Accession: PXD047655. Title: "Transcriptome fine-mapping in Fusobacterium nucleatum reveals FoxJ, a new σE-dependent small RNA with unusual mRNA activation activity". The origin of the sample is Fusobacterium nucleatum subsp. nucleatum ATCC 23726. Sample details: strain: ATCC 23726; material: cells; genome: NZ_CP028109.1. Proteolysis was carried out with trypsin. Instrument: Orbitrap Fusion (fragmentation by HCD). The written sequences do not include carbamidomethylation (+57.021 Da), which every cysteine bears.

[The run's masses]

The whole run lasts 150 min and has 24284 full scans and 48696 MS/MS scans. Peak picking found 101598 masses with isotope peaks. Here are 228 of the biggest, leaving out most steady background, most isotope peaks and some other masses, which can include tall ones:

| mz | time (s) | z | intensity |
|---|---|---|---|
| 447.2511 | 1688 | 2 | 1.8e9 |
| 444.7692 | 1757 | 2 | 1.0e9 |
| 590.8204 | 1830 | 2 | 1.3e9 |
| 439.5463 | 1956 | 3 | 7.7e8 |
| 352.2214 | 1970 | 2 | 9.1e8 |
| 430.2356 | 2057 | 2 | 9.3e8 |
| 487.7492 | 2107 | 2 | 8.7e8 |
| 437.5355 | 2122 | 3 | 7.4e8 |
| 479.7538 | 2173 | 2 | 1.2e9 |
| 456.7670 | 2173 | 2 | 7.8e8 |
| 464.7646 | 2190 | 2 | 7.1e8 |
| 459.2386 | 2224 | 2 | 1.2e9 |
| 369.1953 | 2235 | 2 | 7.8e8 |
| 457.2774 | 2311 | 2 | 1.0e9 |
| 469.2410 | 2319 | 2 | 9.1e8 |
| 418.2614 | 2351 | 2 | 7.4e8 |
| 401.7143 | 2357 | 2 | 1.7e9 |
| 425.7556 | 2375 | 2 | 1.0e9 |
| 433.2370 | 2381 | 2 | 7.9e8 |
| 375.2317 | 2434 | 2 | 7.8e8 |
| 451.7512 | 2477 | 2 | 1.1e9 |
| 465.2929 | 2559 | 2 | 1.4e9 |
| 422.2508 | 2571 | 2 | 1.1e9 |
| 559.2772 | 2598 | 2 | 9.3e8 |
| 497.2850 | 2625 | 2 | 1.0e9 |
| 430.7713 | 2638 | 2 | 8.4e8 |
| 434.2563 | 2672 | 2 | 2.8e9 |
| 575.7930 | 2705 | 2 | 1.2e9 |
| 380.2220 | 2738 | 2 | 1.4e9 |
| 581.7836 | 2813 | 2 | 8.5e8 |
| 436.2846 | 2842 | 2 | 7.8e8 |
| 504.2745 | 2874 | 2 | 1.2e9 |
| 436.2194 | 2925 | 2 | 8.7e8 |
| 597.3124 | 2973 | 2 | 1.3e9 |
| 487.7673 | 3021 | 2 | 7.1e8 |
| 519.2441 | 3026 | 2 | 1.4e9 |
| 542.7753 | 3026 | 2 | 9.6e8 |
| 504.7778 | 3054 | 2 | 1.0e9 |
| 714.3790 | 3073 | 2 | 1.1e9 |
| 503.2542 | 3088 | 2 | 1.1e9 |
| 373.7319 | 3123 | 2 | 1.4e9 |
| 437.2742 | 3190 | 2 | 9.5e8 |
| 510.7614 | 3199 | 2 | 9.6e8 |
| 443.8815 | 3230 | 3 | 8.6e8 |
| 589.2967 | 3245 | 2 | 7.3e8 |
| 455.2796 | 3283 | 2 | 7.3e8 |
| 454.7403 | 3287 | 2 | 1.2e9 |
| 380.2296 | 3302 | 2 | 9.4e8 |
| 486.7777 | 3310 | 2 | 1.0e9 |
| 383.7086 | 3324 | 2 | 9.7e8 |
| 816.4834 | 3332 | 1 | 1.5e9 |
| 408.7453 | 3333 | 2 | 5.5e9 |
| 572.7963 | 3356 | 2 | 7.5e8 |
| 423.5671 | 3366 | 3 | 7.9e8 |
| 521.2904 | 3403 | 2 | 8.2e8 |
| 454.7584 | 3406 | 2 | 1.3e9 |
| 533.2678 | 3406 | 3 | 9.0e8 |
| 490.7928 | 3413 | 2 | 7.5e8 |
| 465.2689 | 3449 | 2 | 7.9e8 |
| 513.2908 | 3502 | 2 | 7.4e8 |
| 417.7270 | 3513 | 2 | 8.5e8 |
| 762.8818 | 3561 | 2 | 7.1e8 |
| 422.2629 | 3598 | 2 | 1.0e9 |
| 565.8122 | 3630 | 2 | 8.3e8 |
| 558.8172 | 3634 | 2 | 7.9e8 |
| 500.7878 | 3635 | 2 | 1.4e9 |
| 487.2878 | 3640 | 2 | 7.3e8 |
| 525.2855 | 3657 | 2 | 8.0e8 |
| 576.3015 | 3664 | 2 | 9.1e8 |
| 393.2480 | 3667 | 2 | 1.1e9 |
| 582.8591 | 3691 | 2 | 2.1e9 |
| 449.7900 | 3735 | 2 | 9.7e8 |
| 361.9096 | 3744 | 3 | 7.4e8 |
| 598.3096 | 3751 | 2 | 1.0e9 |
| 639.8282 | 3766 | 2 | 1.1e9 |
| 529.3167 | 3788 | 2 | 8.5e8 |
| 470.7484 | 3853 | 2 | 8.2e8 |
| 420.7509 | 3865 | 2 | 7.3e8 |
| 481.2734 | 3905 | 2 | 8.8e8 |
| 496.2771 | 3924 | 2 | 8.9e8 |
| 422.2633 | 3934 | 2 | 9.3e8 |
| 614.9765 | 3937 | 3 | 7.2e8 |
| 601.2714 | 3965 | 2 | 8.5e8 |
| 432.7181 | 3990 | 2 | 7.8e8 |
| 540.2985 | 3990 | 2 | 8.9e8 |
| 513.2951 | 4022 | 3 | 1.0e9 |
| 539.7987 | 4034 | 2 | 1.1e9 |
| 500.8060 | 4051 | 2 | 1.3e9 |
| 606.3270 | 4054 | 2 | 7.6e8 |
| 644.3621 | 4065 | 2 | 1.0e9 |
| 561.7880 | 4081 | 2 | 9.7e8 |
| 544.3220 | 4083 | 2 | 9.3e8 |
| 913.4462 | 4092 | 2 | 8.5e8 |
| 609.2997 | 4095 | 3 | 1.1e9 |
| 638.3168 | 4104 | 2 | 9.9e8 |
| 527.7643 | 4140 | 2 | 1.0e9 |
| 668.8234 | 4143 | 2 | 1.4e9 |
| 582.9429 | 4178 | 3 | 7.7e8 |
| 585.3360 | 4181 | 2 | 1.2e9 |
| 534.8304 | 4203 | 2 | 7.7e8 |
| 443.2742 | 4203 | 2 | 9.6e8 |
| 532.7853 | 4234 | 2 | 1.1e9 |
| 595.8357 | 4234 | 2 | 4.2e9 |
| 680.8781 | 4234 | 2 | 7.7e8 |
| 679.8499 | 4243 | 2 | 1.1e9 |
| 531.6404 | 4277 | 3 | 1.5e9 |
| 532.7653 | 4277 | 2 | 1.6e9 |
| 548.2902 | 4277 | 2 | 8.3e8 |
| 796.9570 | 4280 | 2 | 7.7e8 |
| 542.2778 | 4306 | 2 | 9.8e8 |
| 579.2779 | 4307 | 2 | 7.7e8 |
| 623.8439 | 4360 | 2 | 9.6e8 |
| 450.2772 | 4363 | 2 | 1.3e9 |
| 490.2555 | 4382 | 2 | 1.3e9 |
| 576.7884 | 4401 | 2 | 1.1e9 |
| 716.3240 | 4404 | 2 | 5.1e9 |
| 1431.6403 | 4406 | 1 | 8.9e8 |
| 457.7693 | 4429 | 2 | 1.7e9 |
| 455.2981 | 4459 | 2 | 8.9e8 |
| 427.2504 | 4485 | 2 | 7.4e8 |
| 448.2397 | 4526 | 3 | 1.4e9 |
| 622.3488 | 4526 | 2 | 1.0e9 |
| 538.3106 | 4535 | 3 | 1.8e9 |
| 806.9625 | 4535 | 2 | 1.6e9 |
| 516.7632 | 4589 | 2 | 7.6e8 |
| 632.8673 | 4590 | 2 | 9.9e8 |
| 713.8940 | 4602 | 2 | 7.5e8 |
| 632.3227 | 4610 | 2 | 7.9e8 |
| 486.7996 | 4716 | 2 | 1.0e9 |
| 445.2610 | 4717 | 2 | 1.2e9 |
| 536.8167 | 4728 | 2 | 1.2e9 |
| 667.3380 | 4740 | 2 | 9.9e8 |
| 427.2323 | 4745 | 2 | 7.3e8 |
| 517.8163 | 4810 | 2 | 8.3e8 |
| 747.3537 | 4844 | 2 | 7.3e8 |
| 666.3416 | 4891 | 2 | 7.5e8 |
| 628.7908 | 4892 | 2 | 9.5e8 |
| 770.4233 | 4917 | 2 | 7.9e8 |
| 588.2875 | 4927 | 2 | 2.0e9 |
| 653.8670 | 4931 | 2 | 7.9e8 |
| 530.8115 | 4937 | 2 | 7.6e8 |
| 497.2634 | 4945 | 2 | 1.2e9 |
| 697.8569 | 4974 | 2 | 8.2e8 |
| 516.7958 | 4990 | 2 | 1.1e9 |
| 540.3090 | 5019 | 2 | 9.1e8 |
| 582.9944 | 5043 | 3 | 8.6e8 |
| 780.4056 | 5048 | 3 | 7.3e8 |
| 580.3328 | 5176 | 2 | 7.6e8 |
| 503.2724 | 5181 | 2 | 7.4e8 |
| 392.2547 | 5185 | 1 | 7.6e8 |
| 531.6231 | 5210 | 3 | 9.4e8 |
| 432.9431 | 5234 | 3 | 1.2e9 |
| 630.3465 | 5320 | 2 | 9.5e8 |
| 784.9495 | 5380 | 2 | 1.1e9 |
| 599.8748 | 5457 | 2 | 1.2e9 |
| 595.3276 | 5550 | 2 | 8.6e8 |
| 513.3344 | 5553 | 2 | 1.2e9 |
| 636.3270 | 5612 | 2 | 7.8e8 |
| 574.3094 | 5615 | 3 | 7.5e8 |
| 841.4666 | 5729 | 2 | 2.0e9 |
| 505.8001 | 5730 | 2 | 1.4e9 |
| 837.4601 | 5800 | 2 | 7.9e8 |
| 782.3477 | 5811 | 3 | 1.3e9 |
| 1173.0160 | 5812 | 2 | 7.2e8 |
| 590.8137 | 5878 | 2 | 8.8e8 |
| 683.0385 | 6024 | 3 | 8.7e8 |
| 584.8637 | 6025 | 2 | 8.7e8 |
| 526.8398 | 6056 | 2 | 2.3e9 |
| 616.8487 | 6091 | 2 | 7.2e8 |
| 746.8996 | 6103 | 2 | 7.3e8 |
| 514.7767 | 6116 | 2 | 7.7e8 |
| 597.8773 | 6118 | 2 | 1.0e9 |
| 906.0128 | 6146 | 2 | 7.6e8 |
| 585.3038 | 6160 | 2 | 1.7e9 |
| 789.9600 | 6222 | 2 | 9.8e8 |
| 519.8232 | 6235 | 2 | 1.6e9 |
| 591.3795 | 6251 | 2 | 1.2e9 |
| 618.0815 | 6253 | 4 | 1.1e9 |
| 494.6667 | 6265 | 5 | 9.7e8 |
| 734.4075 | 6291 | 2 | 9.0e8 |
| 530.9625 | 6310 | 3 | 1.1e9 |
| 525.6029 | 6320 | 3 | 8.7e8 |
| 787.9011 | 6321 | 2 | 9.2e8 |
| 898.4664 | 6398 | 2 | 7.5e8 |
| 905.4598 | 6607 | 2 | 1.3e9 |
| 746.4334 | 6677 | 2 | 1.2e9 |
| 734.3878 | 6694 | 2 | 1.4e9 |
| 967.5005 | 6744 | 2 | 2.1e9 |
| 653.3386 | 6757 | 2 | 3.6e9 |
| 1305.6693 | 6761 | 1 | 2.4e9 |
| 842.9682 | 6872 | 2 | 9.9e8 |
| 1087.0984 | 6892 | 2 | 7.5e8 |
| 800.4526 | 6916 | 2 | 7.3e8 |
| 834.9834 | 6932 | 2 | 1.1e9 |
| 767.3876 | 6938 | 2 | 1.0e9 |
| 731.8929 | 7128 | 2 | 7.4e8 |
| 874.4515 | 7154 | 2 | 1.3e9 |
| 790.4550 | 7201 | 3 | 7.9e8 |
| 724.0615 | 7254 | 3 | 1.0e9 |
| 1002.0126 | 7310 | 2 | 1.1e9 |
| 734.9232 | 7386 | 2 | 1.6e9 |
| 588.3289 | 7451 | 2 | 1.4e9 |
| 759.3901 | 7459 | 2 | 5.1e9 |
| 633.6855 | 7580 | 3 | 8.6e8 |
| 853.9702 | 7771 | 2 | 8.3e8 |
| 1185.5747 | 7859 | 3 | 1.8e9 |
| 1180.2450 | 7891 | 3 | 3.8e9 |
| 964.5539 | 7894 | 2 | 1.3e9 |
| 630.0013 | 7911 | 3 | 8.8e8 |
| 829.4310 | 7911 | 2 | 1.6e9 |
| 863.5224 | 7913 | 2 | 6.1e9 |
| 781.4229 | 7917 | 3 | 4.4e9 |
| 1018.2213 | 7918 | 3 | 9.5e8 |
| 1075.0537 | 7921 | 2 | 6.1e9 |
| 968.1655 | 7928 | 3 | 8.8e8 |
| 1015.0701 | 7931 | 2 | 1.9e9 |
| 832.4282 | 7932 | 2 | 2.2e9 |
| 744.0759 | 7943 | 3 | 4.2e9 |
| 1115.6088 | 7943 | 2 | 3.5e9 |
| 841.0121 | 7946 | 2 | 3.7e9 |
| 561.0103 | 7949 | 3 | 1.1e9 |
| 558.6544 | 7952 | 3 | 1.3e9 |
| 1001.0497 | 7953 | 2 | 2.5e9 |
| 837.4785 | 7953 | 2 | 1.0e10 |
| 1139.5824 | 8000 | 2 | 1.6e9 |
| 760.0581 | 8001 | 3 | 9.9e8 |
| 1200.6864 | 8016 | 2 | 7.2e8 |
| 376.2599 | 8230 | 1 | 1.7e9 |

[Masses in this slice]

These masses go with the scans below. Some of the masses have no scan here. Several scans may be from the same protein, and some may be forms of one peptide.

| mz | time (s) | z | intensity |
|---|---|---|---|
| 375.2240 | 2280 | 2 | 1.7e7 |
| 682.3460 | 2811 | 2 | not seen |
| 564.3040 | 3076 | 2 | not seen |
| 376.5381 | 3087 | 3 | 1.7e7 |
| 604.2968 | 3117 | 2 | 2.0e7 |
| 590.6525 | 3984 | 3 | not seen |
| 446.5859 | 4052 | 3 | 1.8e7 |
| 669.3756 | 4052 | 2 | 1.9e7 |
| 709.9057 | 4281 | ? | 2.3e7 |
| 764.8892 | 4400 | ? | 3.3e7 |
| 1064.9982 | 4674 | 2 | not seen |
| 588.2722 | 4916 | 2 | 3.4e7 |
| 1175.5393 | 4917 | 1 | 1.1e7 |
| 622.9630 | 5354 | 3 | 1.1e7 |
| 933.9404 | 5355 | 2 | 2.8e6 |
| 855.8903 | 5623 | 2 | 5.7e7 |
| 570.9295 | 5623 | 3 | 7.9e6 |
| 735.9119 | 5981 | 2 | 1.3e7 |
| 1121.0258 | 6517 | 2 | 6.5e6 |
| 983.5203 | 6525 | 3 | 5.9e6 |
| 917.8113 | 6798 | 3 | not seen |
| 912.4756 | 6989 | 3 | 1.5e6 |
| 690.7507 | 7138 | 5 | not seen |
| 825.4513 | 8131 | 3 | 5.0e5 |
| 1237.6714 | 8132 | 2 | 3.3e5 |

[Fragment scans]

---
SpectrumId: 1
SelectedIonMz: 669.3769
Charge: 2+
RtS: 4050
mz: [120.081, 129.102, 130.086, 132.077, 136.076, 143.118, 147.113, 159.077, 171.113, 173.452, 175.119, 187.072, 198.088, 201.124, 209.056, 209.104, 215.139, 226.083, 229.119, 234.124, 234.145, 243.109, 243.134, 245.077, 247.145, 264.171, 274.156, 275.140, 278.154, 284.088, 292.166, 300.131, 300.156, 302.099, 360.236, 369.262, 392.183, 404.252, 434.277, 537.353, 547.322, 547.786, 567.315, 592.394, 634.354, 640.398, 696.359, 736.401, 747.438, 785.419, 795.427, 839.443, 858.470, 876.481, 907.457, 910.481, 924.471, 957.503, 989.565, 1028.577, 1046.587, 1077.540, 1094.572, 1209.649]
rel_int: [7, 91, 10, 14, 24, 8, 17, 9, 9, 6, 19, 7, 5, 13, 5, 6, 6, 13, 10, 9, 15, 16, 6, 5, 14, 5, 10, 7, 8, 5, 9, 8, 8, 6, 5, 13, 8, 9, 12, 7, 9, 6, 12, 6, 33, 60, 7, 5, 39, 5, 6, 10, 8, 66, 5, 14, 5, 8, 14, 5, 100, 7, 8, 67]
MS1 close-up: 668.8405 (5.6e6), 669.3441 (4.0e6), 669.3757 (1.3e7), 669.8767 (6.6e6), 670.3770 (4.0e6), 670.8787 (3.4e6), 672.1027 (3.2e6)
Best hit: KYGIELSSATIR [0.99]
From: Heat-inducible transcription repressor HrcA (hrcA, Q8RH08)
Peak identities: 136.076 -> immonium Y, 143.118 -> int(GI-CO), 159.077 -> int(SA), 171.113 -> int(GI), 175.119 -> y1, 201.124 -> int(LS), 215.139 -> int(TI), 243.134 -> int(IE), 264.171 -> a2, 274.156 -> b2-H2O, 275.140 -> b2-NH3, 292.166 -> b2, 300.156 -> int(GIE), 547.322 -> y5, 634.354 -> y6, 747.438 -> y7, 858.470 -> y8-H2O, 876.481 -> y8, 989.565 -> y9, 1028.577 -> y10-H2O, 1046.587 -> y10, 1209.649 -> y11
Likely also present: NQGLEVEYGISK, charge 2, m/z 668.84; its peaks: 147.113 -> y1, 234.145 -> y2, 243.109 -> b2, 300.131 -> b3, 404.252 -> y4, 567.315 -> y5, 696.359 -> y6, 795.427 -> y7, 924.471 -> y8, 1094.572 -> y10

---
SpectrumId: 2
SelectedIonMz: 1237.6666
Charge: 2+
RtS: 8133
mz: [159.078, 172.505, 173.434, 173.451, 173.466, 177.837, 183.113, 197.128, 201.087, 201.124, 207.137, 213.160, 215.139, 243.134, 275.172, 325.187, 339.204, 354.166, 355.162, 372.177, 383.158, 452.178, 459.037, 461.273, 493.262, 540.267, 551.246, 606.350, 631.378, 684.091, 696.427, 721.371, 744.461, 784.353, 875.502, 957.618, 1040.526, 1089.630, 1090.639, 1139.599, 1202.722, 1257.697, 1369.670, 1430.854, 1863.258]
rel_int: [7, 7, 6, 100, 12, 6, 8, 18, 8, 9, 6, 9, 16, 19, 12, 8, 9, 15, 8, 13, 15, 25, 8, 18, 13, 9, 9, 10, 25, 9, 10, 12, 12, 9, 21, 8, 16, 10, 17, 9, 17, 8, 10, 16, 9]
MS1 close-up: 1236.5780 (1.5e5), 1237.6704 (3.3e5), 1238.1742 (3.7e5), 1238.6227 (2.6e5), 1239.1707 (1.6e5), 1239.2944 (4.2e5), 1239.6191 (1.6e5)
Best hit: LSDTAQNAMINIITIMLGLSVGAK [0.90]
From: Glutaconyl-CoA decarboxylase subunit beta (gcdB, D5RC26)
Peak identities: 183.113 -> b2-H2O, 201.124 -> b2, 275.172 -> y3, 461.273 -> y5, 631.378 -> y7, 744.461 -> y8, 784.353 -> b8-NH3, 875.502 -> y9, 1089.630 -> y11, 1202.722 -> y12

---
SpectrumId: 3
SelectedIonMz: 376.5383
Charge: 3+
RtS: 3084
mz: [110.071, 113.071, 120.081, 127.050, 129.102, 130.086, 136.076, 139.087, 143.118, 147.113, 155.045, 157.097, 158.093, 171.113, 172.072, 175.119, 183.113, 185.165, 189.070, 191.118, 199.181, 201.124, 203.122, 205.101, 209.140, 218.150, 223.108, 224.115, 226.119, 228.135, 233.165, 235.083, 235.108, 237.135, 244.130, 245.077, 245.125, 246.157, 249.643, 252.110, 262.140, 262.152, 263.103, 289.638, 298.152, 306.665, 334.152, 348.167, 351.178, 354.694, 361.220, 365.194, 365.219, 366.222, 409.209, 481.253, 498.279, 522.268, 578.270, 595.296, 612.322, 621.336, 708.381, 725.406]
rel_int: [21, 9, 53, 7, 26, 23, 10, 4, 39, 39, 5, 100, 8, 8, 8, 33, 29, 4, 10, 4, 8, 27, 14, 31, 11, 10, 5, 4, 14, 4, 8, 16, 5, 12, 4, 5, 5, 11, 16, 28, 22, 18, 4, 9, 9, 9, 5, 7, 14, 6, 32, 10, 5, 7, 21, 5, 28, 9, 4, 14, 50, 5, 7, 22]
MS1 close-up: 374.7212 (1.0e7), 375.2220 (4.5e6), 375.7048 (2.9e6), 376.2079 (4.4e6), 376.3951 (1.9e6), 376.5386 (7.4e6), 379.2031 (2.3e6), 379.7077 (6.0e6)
Best hit: TMGLINHVSR [0.99]
From: Heat-inducible transcription repressor HrcA (hrcA, Q8RH08)
Peak identities: 110.071 -> immonium H, 158.093 -> y1-NH3, 175.119 -> y1, 205.101 -> a2, 245.125 -> y2-NH3, 249.643 -> y4++, 262.152 -> y2, 298.152 -> y5-NH3++, 306.665 -> y5++, 351.178 -> int(NHV), 354.694 -> y6-NH3++, 361.220 -> y3, 365.194 -> int(INH), 481.253 -> y4-NH3, 498.279 -> y4, 595.296 -> y5-NH3, 612.322 -> y5, 708.381 -> y6-NH3, 725.406 -> y6

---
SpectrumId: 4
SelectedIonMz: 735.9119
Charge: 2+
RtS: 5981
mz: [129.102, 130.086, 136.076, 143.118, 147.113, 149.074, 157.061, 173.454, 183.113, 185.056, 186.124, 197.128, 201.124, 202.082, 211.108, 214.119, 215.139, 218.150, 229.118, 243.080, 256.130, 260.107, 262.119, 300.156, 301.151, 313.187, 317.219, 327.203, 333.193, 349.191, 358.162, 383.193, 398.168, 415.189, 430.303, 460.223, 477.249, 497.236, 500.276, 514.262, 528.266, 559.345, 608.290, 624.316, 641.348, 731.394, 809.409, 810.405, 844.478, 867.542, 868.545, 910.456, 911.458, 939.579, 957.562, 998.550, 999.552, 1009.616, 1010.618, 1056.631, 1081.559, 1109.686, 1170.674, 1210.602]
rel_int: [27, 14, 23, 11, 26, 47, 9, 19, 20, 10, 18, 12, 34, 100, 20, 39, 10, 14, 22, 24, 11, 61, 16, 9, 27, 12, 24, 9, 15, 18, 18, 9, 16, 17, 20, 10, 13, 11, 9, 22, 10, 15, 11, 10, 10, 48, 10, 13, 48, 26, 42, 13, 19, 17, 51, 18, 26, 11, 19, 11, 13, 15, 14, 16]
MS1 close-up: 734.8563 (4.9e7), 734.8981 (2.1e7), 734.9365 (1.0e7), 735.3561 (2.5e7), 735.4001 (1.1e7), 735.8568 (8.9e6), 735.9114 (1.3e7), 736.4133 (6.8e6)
Best hit: SNVNVILGDELGIK [0.99]
From: Heat-inducible transcription repressor HrcA (hrcA, Q8RH08)
Peak identities: 129.102 -> y1-H2O, 130.086 -> y1-NH3, 147.113 -> y1, 185.056 -> b2-NH3, 202.082 -> b2, 300.156 -> int(ELG), 301.151 -> b3, 313.187 -> int(VNV), 317.219 -> y3, 327.203 -> int(NVI), 358.162 -> int(DEL), 398.168 -> b4-NH3, 430.303 -> y4, 497.236 -> b5-NH3, 514.262 -> b5, 559.345 -> y5, 731.394 -> y7, 844.478 -> y8, 957.562 -> y9, 1056.631 -> y10, 1170.674 -> y11

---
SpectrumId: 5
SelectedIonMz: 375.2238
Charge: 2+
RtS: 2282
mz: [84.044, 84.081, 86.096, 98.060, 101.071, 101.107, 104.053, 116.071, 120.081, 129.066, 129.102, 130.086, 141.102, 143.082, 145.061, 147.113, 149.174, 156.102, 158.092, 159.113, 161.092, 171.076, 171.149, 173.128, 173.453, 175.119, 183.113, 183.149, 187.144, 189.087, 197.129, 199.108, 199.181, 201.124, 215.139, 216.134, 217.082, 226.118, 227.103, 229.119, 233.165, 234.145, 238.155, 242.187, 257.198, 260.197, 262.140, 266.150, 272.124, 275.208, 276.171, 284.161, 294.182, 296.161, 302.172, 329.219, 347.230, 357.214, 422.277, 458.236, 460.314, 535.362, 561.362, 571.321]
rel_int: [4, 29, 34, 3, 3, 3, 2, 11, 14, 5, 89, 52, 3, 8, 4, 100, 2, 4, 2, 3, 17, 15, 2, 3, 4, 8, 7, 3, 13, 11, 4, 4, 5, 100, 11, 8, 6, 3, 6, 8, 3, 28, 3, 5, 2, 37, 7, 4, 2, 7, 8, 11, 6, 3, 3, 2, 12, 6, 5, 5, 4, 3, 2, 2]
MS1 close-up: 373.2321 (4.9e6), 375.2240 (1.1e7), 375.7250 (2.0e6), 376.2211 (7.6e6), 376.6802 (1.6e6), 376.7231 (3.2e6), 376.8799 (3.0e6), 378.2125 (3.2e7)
Best hit: TSTLLSK [0.98]
From: Heat-inducible transcription repressor HrcA (hrcA, Q8RH08)
Peak identities: 84.081 -> immonium K-NH3, 86.096 -> immonium L/I, 101.107 -> immonium K, 129.102 -> y1-H2O, 130.086 -> y1-NH3, 147.113 -> y1, 161.092 -> a2, 171.076 -> b2-H2O, 189.087 -> b2, 216.134 -> y2-H2O, 234.145 -> y2, 262.140 -> a3, 272.124 -> b3-H2O, 284.161 -> int(STL-H2O), 302.172 -> int(STL), 329.219 -> y3-H2O, 347.230 -> y3, 460.314 -> y4, 561.362 -> y5

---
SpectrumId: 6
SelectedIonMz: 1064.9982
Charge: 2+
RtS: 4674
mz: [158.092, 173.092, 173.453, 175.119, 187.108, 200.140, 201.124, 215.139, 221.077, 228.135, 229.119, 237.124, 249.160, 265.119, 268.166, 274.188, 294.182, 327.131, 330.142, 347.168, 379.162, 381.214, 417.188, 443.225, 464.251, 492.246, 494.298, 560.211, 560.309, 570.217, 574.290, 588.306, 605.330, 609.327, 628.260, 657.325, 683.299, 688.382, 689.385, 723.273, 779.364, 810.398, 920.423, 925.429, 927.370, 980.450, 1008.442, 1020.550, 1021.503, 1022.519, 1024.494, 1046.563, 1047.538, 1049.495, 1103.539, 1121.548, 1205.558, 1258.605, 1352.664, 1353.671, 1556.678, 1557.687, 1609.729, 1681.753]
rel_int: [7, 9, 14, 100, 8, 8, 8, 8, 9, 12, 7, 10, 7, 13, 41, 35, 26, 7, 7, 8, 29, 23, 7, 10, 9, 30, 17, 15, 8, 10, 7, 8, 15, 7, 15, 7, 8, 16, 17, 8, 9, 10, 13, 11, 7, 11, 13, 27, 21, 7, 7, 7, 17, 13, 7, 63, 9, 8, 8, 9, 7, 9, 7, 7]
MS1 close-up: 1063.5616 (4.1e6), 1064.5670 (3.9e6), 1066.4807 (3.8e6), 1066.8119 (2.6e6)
Best hit: ATLYDGSYHPVDSNDLSFK [0.99]
From: Elongation factor G (fusA, D5REM4)
Peak identities: 173.092 -> b2, 268.166 -> b3-H2O, 294.182 -> y2, 381.214 -> y3, 494.298 -> y4, 609.327 -> y5, 628.260 -> int(PVDSND), 810.398 -> y7, 925.429 -> y8, 980.450 -> a9, 1008.442 -> b9, 1024.494 -> y9, 1103.539 -> y10-H2O, 1121.548 -> y10, 1258.605 -> y11

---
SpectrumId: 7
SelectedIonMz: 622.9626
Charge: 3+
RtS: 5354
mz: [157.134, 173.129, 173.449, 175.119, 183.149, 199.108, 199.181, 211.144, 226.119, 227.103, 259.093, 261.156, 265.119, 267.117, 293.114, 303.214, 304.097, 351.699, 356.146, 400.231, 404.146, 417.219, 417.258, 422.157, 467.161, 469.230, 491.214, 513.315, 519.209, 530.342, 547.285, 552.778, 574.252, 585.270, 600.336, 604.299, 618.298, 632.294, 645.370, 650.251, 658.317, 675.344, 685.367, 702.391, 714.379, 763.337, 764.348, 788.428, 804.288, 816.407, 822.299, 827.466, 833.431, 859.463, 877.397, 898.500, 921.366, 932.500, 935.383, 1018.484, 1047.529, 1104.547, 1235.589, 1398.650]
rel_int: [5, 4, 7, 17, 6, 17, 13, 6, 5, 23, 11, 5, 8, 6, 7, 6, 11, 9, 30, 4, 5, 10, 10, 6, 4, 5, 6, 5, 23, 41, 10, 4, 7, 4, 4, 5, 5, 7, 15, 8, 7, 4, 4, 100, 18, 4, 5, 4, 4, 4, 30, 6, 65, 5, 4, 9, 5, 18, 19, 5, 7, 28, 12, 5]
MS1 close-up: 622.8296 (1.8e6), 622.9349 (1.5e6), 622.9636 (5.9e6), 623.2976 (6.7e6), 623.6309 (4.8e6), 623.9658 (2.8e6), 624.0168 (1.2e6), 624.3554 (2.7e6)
Best hit: IPEEYMGDVMGDLNKR [0.99]
From: Elongation factor G (fusA, D5REM4)
Peak identities: 175.119 -> y1, 183.149 -> a2, 199.108 -> int(PE-CO), 211.144 -> b2, 227.103 -> int(PE), 259.093 -> int(EE), 265.119 -> int(EY-CO), 293.114 -> int(EY), 303.214 -> y2, 304.097 -> int(MGD), 351.699 -> y6++, 356.146 -> int(PEE), 400.231 -> y3-NH3, 404.146 -> int(EEY-H2O), 417.219 -> y7++, 417.258 -> y3, 422.157 -> int(EEY), 467.161 -> int(YMGD), 469.230 -> b4, 513.315 -> y4-NH3, 519.209 -> int(PEEY), 530.342 -> y4, 552.778 -> y10++, 585.270 -> y15+++, 604.299 -> a5, 618.298 -> y11++, 632.294 -> b5, 645.370 -> y5, 650.251 -> int(PEEYM), 685.367 -> y6-NH3, 702.391 -> y6, 763.337 -> b6, 764.348 -> y13++, 816.407 -> y7-NH3, 833.431 -> y7, 877.397 -> y15++, 932.500 -> y8, 935.383 -> b8, 1047.529 -> y9, 1104.547 -> y10, 1235.589 -> y11, 1398.650 -> y12

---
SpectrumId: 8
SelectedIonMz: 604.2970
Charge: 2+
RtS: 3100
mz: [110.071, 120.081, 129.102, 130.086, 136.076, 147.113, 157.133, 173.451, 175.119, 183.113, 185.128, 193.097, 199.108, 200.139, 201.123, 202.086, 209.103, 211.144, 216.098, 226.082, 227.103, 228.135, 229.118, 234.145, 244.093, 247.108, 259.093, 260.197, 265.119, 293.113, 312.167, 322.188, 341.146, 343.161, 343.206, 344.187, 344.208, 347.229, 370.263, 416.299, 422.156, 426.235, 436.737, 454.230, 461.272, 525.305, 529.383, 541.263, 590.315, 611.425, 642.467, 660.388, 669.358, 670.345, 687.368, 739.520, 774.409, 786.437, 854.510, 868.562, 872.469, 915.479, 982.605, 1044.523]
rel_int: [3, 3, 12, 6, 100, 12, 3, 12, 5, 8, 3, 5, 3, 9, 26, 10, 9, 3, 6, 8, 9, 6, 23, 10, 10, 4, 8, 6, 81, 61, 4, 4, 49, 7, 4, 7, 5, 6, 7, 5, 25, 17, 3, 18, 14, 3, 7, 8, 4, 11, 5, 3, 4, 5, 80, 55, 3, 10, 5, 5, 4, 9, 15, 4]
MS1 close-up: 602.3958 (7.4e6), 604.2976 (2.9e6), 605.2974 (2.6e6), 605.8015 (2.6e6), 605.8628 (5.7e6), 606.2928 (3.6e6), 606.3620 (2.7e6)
Best hit: YEEVPENISK [0.99]
From: Elongation factor G (fusA, D5REM4)
Peak identities: 129.102 -> y1-H2O, 130.086 -> y1-NH3, 136.076 -> immonium Y, 147.113 -> y1, 183.113 -> int(IS-H2O), 199.108 -> int(PE-CO), 200.139 -> int(NI-CO), 201.123 -> int(IS), 216.098 -> int(EN-CO), 226.082 -> int(EN-H2O), 227.103 -> int(PE), 228.135 -> int(NI), 229.118 -> int(EV), 234.145 -> y2, 244.093 -> int(EN), 259.093 -> int(EE), 265.119 -> a2, 293.113 -> b2, 341.146 -> int(PEN), 344.187 -> y6++, 347.229 -> y3, 422.156 -> b3, 454.230 -> int(PENI), 461.272 -> y4, 541.263 -> int(PENIS), 590.315 -> y5, 669.358 -> y6-H2O, 670.345 -> y6-NH3, 687.368 -> y6, 786.437 -> y7, 915.479 -> y8, 1044.523 -> y9

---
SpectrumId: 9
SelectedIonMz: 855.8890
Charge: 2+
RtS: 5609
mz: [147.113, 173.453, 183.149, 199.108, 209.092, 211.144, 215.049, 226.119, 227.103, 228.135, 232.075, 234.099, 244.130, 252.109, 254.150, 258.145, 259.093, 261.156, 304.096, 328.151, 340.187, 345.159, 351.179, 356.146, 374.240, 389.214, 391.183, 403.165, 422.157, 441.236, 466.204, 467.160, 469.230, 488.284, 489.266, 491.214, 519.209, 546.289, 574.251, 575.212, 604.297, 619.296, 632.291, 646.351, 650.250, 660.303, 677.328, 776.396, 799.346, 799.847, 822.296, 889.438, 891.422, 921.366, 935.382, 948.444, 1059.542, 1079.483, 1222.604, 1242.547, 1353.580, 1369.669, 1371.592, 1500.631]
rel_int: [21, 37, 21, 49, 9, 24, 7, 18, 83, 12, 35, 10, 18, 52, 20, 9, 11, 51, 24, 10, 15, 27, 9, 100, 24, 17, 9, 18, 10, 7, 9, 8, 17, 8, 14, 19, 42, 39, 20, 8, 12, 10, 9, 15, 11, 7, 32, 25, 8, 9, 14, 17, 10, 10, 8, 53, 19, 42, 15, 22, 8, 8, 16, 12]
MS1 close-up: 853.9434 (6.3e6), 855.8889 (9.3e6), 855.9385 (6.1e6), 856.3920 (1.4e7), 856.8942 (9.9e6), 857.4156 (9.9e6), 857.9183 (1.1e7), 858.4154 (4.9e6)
Compared with scan 7, the neutral mass is about 156.10 Da lighter. The peaks in common include that scan's b2, b4, b5 and b8. Moved by the same mass: scan 7's y2 to 147.113 (y1 here), y3 to 261.156 (y2 here), y4 to 374.240 (y3 here), y5 to 489.266 (y4 here), y6 to 546.289 (y5 here).
Best hit: IPEEYMGDVMGDLNK [0.99]
From: Elongation factor G (fusA, D5REM4)
Peak identities: 147.113 -> y1, 183.149 -> a2, 211.144 -> b2, 244.130 -> y2-NH3, 261.156 -> y2, 304.096 -> int(MGD), 340.187 -> b3, 356.146 -> int(PEE), 374.240 -> y3, 403.165 -> int(MGDV), 422.157 -> int(EEY), 441.236 -> a4, 467.160 -> int(YMGD), 469.230 -> b4, 489.266 -> y4, 519.209 -> int(PEEY), 546.289 -> y5, 604.297 -> a5, 632.291 -> b5, 650.250 -> int(PEEYM), 660.303 -> y6-NH3, 677.328 -> y6, 776.396 -> y7, 799.346 -> y14++, 799.847 -> y14++ 13C, 891.422 -> y8, 935.382 -> b8, 948.444 -> y9, 1079.483 -> y10, 1242.547 -> y11, 1353.580 -> y12-H2O, 1371.592 -> y12, 1500.631 -> y13

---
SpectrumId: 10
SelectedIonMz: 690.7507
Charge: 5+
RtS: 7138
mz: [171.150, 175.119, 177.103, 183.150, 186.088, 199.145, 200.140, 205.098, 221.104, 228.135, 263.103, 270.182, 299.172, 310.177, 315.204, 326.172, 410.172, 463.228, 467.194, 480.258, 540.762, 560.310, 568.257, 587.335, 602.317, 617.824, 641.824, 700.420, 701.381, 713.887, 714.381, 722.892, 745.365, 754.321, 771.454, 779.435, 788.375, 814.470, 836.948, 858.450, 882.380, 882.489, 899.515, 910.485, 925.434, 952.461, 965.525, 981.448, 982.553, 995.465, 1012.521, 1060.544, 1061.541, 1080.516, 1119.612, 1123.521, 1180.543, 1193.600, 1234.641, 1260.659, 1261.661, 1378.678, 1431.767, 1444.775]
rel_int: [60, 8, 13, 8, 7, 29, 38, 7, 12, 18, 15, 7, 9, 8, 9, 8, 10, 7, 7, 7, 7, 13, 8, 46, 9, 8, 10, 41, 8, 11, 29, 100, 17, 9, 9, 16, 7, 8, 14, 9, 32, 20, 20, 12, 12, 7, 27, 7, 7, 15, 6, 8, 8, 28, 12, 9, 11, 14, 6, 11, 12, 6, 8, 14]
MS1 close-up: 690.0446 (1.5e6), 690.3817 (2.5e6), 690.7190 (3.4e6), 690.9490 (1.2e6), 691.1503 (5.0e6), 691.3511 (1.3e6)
Best hit: AIGHIVNYGTISVTHANSIGM(+15.99)YATGRGSIAENR selected as M+3 [0.20]; or AIGHIVN(+0.98)YGTISVTHANSIGM(+15.99)YATGRGSIAENR selected as M+2 [0.15]; or AIGHIVNYGTISVTHAN(+0.98)SIGM(+15.99)YATGRGSIAENR selected as M+2 [0.10]
The 1 Da shift has two readings: isotope or deamidation.
From: Autotransporter-associated N-terminal domain-containing protein (PSR69_09545, A0AAX3M9Y2), if the peptide is right
Peak identities for the first candidate: 175.119 -> y1, 480.258 -> y9++, 602.317 -> y5, 713.887 -> b14++, 1060.544 -> y10, 1061.541 -> y10 13C

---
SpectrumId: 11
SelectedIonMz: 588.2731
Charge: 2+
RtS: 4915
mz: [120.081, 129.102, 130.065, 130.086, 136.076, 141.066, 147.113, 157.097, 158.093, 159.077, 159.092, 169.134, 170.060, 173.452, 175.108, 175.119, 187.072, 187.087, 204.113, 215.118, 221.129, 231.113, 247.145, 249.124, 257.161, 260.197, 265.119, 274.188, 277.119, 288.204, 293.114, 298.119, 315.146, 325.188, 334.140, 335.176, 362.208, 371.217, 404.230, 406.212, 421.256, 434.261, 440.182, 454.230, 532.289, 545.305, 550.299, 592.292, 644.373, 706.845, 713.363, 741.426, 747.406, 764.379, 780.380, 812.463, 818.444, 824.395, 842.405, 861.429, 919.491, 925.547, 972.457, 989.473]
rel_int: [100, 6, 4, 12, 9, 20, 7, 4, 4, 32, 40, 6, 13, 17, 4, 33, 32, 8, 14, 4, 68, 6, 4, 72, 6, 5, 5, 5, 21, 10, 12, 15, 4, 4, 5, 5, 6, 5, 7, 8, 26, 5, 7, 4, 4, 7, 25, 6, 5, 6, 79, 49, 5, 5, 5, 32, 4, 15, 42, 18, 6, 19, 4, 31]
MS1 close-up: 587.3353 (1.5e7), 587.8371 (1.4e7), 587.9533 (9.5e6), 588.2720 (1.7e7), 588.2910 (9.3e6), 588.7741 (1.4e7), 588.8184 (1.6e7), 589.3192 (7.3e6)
Best hit: GEFEYEFVR [0.99]
From: Elongation factor G (fusA, D5REM4)
Peak identities: 120.081 -> immonium F, 136.076 -> immonium Y, 158.093 -> y1-NH3, 159.077 -> a2, 175.119 -> y1, 187.072 -> b2, 247.145 -> int(FV), 257.161 -> y2-NH3, 265.119 -> int(EY-CO), 274.188 -> y2, 277.119 -> int(EF), 293.114 -> int(EY), 334.140 -> b3, 404.230 -> y3-NH3, 421.256 -> y3, 440.182 -> int(FEY), 532.289 -> y4-H2O, 550.299 -> y4, 713.363 -> y5, 824.395 -> y6-H2O, 842.405 -> y6, 989.473 -> y7
Likely also present: TFIAPVQELR, charge 2, m/z 587.34; its peaks: 249.124 -> b2, 288.204 -> y2, 362.208 -> b3, 545.305 -> y4, 644.373 -> y5, 741.426 -> y6, 812.463 -> y7, 925.547 -> y8

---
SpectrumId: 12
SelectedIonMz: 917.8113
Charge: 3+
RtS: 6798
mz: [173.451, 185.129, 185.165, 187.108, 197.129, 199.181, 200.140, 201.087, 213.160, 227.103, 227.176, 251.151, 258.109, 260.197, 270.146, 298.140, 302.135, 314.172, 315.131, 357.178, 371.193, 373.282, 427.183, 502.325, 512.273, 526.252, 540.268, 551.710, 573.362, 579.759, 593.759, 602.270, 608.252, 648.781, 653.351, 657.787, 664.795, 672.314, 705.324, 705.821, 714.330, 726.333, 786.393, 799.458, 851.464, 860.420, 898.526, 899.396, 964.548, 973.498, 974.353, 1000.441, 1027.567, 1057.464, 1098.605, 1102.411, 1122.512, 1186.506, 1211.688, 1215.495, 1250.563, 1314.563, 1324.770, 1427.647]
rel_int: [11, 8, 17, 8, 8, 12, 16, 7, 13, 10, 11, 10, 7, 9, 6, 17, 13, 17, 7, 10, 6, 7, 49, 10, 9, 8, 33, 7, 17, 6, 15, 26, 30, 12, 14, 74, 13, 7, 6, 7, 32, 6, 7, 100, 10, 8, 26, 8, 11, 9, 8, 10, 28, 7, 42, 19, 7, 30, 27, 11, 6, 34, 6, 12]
Best hit: VLGM(+15.99)DHTETGEQLLLAEVPEAEILK [0.99]
From: Elongation factor G (fusA, D5REM4)
Peak identities: 185.129 -> int(LA), 185.165 -> a2, 197.129 -> int(VP), 199.181 -> int(LL-CO), 201.087 -> int(AE), 213.160 -> b2, 227.103 -> int(PE), 227.176 -> int(LL), 258.109 -> int(EQ), 260.197 -> y2, 298.140 -> int(PEA), 314.172 -> int(LAE), 315.131 -> int(GEQ), 371.193 -> int(EQL), 373.282 -> y3, 427.183 -> int(PEAE), 502.325 -> y4, 540.268 -> int(PEAEI), 573.362 -> y5, 593.759 -> b11++, 648.781 -> b12-H2O++, 653.351 -> int(PEAEIL), 657.787 -> b12++, 705.324 -> b13-H2O++, 705.821 -> b13-NH3++, 714.330 -> b13++, 799.458 -> y7, 898.526 -> y8, 899.396 -> b8, 1000.441 -> b9, 1027.567 -> y9, 1057.464 -> b10, 1098.605 -> y10, 1122.512 -> b11-CH4SO, 1186.506 -> b11, 1211.688 -> y11, 1250.563 -> b12-CH4SO, 1314.563 -> b12, 1324.770 -> y12, 1427.647 -> b13

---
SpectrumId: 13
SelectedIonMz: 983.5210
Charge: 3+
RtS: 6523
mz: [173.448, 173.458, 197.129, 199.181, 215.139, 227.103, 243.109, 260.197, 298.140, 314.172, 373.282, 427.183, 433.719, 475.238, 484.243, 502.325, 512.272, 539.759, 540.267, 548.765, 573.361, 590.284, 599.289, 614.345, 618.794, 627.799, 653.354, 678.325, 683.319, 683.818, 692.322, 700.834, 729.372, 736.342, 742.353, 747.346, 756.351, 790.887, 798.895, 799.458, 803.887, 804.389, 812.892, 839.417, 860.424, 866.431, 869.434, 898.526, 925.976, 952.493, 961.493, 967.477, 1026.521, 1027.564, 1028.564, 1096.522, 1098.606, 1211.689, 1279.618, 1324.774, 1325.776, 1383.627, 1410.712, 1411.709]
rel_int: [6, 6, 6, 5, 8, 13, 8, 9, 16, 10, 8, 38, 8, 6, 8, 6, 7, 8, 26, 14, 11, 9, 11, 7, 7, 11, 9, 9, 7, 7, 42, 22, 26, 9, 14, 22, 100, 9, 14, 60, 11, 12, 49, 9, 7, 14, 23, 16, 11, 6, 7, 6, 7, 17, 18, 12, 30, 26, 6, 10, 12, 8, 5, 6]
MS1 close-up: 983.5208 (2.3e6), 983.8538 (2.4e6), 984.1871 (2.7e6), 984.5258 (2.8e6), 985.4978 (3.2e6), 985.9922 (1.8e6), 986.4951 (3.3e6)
Relative to scan 12, this peptide measures about 197.13 Da heavier. The peaks in common include that scan's y4, y5, y7, y8, y9, y10, y11 and y12. Shifted by that mass, divided by the ion's charge: scan 12's b8 to 1096.522 (b10 here), b11 to 1383.627 (b13 here), b11++ to 692.322 (b13++ here), b12++ to 756.351 (b14++ here), b13++ to 812.892 (b15++ here).
Best hit: GRVLGMDHTETGEQLLLAEVPEAEILK [0.99]
From: Elongation factor G (fusA, D5REM4)
Peak identities: 197.129 -> int(VP), 227.103 -> int(PE), 260.197 -> y2, 298.140 -> int(PEA), 314.172 -> int(LAE), 373.282 -> y3, 427.183 -> int(PEAE), 433.719 -> b8++, 475.238 -> b9-H2O++, 484.243 -> b9++, 502.325 -> y4, 539.759 -> b10-H2O++, 540.267 -> int(PEAEI), 548.765 -> b10++, 573.361 -> y5, 590.284 -> b11-H2O++, 599.289 -> b11++, 614.345 -> b6, 618.794 -> b12-H2O++, 627.799 -> b12++, 653.354 -> int(PEAEIL), 683.319 -> b13-H2O++, 683.818 -> b13-H2O++ 13C, 692.322 -> b13++, 729.372 -> b7, 747.346 -> b14-H2O++, 756.351 -> b14++, 799.458 -> y7, 803.887 -> b15-H2O++, 804.389 -> b15-H2O++ 13C, 812.892 -> b15++, 860.424 -> b16-H2O++, 866.431 -> b8, 869.434 -> b16++, 898.526 -> y8, 925.976 -> b17++, 952.493 -> b18-H2O++, 961.493 -> b18++, 967.477 -> b9, 1027.564 -> y9, 1028.564 -> y9 13C, 1096.522 -> b10, 1098.606 -> y10, 1211.689 -> y11, 1324.774 -> y12, 1325.776 -> y12 13C, 1383.627 -> b13

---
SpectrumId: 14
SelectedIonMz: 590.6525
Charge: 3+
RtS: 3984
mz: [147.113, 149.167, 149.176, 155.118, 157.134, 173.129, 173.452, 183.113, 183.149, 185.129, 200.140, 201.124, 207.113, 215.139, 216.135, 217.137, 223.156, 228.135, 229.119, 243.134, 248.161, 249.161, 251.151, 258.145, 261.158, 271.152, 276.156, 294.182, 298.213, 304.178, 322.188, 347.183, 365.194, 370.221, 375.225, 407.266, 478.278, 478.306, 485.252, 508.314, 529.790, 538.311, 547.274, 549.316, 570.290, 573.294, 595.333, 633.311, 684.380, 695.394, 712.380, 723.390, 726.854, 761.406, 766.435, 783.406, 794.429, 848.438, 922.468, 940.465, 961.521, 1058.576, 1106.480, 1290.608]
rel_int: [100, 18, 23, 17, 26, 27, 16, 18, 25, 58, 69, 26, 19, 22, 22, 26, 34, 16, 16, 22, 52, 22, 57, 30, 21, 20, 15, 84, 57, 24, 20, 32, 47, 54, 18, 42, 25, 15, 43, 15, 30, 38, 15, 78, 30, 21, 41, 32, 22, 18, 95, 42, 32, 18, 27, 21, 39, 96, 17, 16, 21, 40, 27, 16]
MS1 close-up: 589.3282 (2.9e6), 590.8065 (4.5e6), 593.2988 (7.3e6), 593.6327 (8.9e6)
Best hit: NIHLAYPISKEEVEK [0.99]
From: Heat-inducible transcription repressor HrcA (hrcA, Q8RH08)
Peak identities: 147.113 -> y1, 200.140 -> a2, 228.135 -> b2, 258.145 -> y2-H2O, 276.156 -> y2, 322.188 -> int(HLA), 347.183 -> b3-H2O, 365.194 -> b3, 375.225 -> y3, 478.278 -> b4, 485.252 -> int(HLAY), 529.790 -> y9++, 549.316 -> b5, 633.311 -> y5, 684.380 -> a6, 712.380 -> b6, 761.406 -> y6, 848.438 -> y7, 961.521 -> y8, 1058.576 -> y9

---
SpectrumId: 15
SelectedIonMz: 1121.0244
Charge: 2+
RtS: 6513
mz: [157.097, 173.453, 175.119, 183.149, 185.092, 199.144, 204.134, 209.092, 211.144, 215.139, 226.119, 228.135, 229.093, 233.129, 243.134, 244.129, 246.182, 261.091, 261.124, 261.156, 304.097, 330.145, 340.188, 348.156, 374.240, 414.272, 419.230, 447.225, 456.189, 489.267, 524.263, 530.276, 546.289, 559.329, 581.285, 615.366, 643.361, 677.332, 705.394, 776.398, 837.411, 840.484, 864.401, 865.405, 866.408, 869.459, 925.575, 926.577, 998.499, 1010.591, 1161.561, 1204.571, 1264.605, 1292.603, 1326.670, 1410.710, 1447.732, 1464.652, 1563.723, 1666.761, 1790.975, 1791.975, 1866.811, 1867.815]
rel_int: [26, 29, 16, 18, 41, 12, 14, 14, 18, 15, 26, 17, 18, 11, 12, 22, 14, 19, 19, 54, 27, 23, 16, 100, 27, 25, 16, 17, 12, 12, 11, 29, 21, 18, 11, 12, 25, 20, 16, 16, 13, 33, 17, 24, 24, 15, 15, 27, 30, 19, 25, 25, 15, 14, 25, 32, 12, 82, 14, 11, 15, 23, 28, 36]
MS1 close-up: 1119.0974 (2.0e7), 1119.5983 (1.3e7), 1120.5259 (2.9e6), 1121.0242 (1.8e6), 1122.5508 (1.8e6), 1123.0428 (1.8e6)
Best hit: MEIRIPEEYMGDVMGDLNK selected as M+1 [0.99]
From: Elongation factor G (fusA, D5REM4)
Peak identities: 244.129 -> y2-NH3, 261.091 -> b2, 261.156 -> y2, 304.097 -> int(MGD), 340.188 -> int(IPE), 374.240 -> y3, 489.267 -> y4, 530.276 -> b4, 546.289 -> y5, 581.285 -> b9++, 615.366 -> a5, 643.361 -> b5, 677.332 -> y6, 776.398 -> y7, 869.459 -> b7, 998.499 -> b8, 1161.561 -> b9, 1264.605 -> a10, 1292.603 -> b10, 1464.652 -> b12, 1563.723 -> b13, 1866.811 -> b16, 1867.815 -> b16 13C

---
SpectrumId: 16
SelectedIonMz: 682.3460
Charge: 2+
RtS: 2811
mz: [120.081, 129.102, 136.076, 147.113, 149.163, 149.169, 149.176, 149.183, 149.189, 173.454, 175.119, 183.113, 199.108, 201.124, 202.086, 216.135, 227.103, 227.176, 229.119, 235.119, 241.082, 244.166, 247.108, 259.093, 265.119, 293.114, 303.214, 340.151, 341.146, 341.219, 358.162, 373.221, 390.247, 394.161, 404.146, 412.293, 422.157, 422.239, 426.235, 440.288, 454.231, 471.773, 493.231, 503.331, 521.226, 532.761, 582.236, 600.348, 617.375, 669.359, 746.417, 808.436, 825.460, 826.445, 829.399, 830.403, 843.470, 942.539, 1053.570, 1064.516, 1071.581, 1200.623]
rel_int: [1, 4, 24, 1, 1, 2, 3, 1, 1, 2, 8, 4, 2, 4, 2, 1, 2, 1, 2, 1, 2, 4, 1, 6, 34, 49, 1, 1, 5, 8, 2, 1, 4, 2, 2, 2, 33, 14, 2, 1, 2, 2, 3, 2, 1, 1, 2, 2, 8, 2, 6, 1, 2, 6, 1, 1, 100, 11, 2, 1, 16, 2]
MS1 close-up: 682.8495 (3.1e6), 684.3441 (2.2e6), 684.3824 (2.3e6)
Compared with scan 8, the neutral mass is about 156.10 Da heavier. The peaks in common include that scan's b2 and b3. Shifted by that mass: scan 8's y1 to 303.214 (y2 here), y2 to 390.247 (y3 here), y3 to 503.331 (y4 here), y4 to 617.375 (y5 here), y5 to 746.417 (y6 here).
Best hit: YEEVPENISKR [0.99]
From: Elongation factor G (fusA, D5REM4)
Peak identities: 136.076 -> immonium Y, 175.119 -> y1, 183.113 -> int(IS-H2O), 199.108 -> int(PE-CO), 201.124 -> int(IS), 216.135 -> int(SK), 227.103 -> int(PE), 229.119 -> int(EV), 241.082 -> int(EE-H2O), 259.093 -> int(EE), 265.119 -> a2, 293.114 -> b2, 303.214 -> y2, 340.151 -> int(EEV-H2O), 341.146 -> int(PEN), 358.162 -> int(EEV), 373.221 -> y3-NH3, 390.247 -> y3, 394.161 -> a3, 404.146 -> b3-H2O, 422.157 -> b3, 422.239 -> y7++, 454.231 -> int(PENI), 471.773 -> y8++, 493.231 -> a4, 503.331 -> y4, 521.226 -> b4, 600.348 -> y5-NH3, 617.375 -> y5, 669.359 -> int(PENISK), 746.417 -> y6, 825.460 -> y7-H2O, 826.445 -> y7-NH3, 843.470 -> y7, 942.539 -> y8, 1053.570 -> y9-H2O, 1071.581 -> y9, 1200.623 -> y10

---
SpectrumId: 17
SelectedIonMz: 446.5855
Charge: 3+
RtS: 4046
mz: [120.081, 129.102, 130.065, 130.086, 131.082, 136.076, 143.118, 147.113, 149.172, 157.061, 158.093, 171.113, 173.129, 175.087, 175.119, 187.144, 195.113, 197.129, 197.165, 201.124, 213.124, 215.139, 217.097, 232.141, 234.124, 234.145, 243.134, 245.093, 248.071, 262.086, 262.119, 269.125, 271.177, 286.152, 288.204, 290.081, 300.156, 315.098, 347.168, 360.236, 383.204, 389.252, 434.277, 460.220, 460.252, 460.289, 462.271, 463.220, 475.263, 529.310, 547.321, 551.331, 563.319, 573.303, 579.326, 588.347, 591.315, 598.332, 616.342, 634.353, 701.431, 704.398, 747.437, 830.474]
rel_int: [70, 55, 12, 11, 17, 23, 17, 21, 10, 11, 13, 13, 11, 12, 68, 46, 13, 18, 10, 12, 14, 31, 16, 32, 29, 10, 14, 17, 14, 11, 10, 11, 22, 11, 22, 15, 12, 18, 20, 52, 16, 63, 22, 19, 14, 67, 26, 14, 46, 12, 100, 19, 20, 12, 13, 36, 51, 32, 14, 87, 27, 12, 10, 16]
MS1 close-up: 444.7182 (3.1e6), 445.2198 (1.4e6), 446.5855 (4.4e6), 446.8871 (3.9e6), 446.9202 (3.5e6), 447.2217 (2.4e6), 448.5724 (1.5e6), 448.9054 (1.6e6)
The same neutral mass as scan 1, at another charge and at about the same time. Recurring here: scan 1's y1, y5, y6 and y7.
Best hit: KYGIELSSATIR [0.99]
From: Heat-inducible transcription repressor HrcA (hrcA, Q8RH08)
Peak identities: 136.076 -> immonium Y, 158.093 -> y1-NH3, 175.119 -> y1, 271.177 -> y2-NH3, 288.204 -> y2, 300.156 -> int(GIE), 389.252 -> y3, 434.277 -> a4, 460.289 -> y4, 462.271 -> b4, 463.220 -> int(YGIE), 529.310 -> y5-H2O, 547.321 -> y5, 563.319 -> a5, 573.303 -> b5-H2O, 591.315 -> b5, 616.342 -> y6-H2O, 634.353 -> y6, 704.398 -> b6, 747.437 -> y7

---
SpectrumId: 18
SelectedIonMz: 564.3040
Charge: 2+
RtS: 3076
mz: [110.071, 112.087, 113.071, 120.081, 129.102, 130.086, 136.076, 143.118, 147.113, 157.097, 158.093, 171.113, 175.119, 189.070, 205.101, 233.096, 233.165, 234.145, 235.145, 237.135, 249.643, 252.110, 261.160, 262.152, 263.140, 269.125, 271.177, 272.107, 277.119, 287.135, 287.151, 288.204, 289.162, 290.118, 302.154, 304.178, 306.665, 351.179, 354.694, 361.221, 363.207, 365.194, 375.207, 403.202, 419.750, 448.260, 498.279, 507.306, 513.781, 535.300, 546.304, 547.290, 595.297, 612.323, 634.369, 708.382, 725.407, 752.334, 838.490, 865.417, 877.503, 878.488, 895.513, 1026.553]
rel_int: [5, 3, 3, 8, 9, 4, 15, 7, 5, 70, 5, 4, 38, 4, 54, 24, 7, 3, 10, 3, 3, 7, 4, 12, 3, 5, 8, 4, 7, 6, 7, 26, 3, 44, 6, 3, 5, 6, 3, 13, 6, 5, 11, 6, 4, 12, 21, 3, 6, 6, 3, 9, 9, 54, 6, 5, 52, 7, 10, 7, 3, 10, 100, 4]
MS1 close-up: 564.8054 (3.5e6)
The same neutral mass as scan 3, in a different charge state and at about the same time. Shared peaks include scan 3's y1, y2, y3, y4, y5, y5++ and y6.
Best hit: TMGLINHVSR [0.99]
From: Heat-inducible transcription repressor HrcA (hrcA, Q8RH08)
Peak identities: 110.071 -> immonium H, 112.087 -> immonium R-NH3, 143.118 -> int(GL-CO), 158.093 -> y1-NH3, 171.113 -> int(GL), 175.119 -> y1, 189.070 -> int(MG), 205.101 -> a2, 233.096 -> b2, 237.135 -> int(HV), 252.110 -> int(NH), 262.152 -> y2, 272.107 -> b3-H2O, 290.118 -> b3, 302.154 -> int(MGL), 306.665 -> y5++, 351.179 -> int(NHV), 354.694 -> y6-NH3++, 361.221 -> y3, 363.207 -> y6++, 365.194 -> int(INH), 375.207 -> a4, 403.202 -> b4, 419.750 -> y7++, 448.260 -> y8++, 498.279 -> y4, 513.781 -> y9++, 595.297 -> y5-NH3, 612.323 -> y5, 708.382 -> y6-NH3, 725.407 -> y6, 838.490 -> y7, 877.503 -> y8-H2O, 878.488 -> y8-NH3, 895.513 -> y8, 1026.553 -> y9

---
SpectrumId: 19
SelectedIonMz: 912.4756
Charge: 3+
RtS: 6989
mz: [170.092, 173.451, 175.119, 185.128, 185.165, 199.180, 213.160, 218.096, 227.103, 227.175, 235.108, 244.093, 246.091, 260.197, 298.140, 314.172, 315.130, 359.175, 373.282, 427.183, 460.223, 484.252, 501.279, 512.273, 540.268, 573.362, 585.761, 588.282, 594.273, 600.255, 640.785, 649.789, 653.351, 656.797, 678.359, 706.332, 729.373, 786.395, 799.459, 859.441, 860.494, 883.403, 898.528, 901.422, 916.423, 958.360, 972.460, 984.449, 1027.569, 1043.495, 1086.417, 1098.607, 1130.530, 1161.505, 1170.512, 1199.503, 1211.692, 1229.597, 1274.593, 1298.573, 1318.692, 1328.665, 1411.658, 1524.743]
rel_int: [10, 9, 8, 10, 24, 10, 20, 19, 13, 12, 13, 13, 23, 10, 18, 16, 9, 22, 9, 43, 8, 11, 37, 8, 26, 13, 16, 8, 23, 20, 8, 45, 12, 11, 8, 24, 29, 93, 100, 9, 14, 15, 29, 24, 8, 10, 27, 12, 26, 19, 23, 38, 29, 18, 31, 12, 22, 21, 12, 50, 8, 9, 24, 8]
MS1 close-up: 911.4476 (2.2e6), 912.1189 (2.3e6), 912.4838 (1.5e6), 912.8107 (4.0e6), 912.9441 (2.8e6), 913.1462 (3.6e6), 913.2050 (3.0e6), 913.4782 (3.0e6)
Against scan 12, the neutral mass is about 16.01 Da lighter. Shared peaks include that scan's y2, y3, y5, y7, y8, y9, y10 and y11. Moved by the same mass, divided by the ion's charge: that scan's b8 to 883.403, b9 to 984.449, b11 to 1170.512, b11++ to 585.761, b12 to 1298.573.
Best hit: VLGMDHTETGEQLLLAEVPEAEILK [0.99]
From: Elongation factor G (fusA, D5REM4)
Peak identities: 185.128 -> int(LA), 185.165 -> a2, 199.180 -> int(LL-CO), 213.160 -> b2, 227.103 -> int(PE), 227.175 -> int(LL), 260.197 -> y2, 298.140 -> int(PEA), 314.172 -> int(LAE), 315.130 -> int(GEQ), 373.282 -> y3, 427.183 -> int(PEAE), 540.268 -> int(PEAEI), 573.362 -> y5, 585.761 -> b11++, 640.785 -> b12-H2O++, 649.789 -> b12++, 653.351 -> int(PEAEIL), 706.332 -> b13++, 799.459 -> y7, 883.403 -> b8, 898.528 -> y8, 984.449 -> b9, 1027.569 -> y9, 1098.607 -> y10, 1170.512 -> b11, 1211.692 -> y11, 1298.573 -> b12, 1318.692 -> y24++, 1411.658 -> b13, 1524.743 -> b14

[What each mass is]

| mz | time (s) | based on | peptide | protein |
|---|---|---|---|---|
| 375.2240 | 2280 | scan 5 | TSTLLSK | hrcA |
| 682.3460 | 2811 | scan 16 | YEEVPENISKR | fusA |
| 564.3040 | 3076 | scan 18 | TMGLINHVSR | hrcA |
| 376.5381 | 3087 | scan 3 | TMGLINHVSR | hrcA |
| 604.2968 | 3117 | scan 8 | YEEVPENISK | fusA |
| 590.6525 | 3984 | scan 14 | NIHLAYPISKEEVEK | hrcA |
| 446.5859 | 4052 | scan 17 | KYGIELSSATIR | hrcA |
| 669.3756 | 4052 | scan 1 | KYGIELSSATIR | hrcA |
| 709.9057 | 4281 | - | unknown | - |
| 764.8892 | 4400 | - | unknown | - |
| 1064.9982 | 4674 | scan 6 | ATLYDGSYHPVDSNDLSFK | fusA |
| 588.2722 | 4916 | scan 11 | GEFEYEFVR | fusA |
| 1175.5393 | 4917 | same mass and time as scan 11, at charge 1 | GEFEYEFVR | fusA |
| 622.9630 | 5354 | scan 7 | IPEEYMGDVMGDLNKR | fusA |
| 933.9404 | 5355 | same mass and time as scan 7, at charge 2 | IPEEYMGDVMGDLNKR | fusA |
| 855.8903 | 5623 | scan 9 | IPEEYMGDVMGDLNK | fusA |
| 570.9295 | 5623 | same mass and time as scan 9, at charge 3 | IPEEYMGDVMGDLNK | fusA |
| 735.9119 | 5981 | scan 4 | SNVNVILGDELGIK | hrcA |
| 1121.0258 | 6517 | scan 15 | MEIRIPEEYMGDVMGDLNK selected as M+1 | fusA |
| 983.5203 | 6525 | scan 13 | GRVLGMDHTETGEQLLLAEVPEAEILK | fusA |
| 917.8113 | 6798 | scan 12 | VLGM(+15.99)DHTETGEQLLLAEVPEAEILK | fusA |
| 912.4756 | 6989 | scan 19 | VLGMDHTETGEQLLLAEVPEAEILK | fusA |
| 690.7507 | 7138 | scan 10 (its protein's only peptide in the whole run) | AIGHIVNYGTISVTHANSIGM(+15.99)YATGRGSIAENR selected as M+3 (only a guess) | Autotransporter-associated N-terminal domain-containing protein (A0AAX3M9Y2), if the peptide is right (rests on one peptide) |
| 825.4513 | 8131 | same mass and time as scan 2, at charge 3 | LSDTAQNAMINIITIMLGLSVGAK | gcdB |
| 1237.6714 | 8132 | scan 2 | LSDTAQNAMINIITIMLGLSVGAK | gcdB |

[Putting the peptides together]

- Scans 1, 3, 4, 5, 14, 17 and 18: 5 peptides of Heat-inducible transcription repressor HrcA (hrcA, Q8RH08). These scans cover residues 44-55, 122-128, 174-188, 278-291 and 325-334 of its 351 residues.
- Scans 6, 7, 8, 9, 11, 12, 13, 15, 16 and 19: 9 peptides of Elongation factor G (fusA, D5REM4). These scans cover residues 559-577, 602-621, 623-649 and 662-681 of its 690 residues.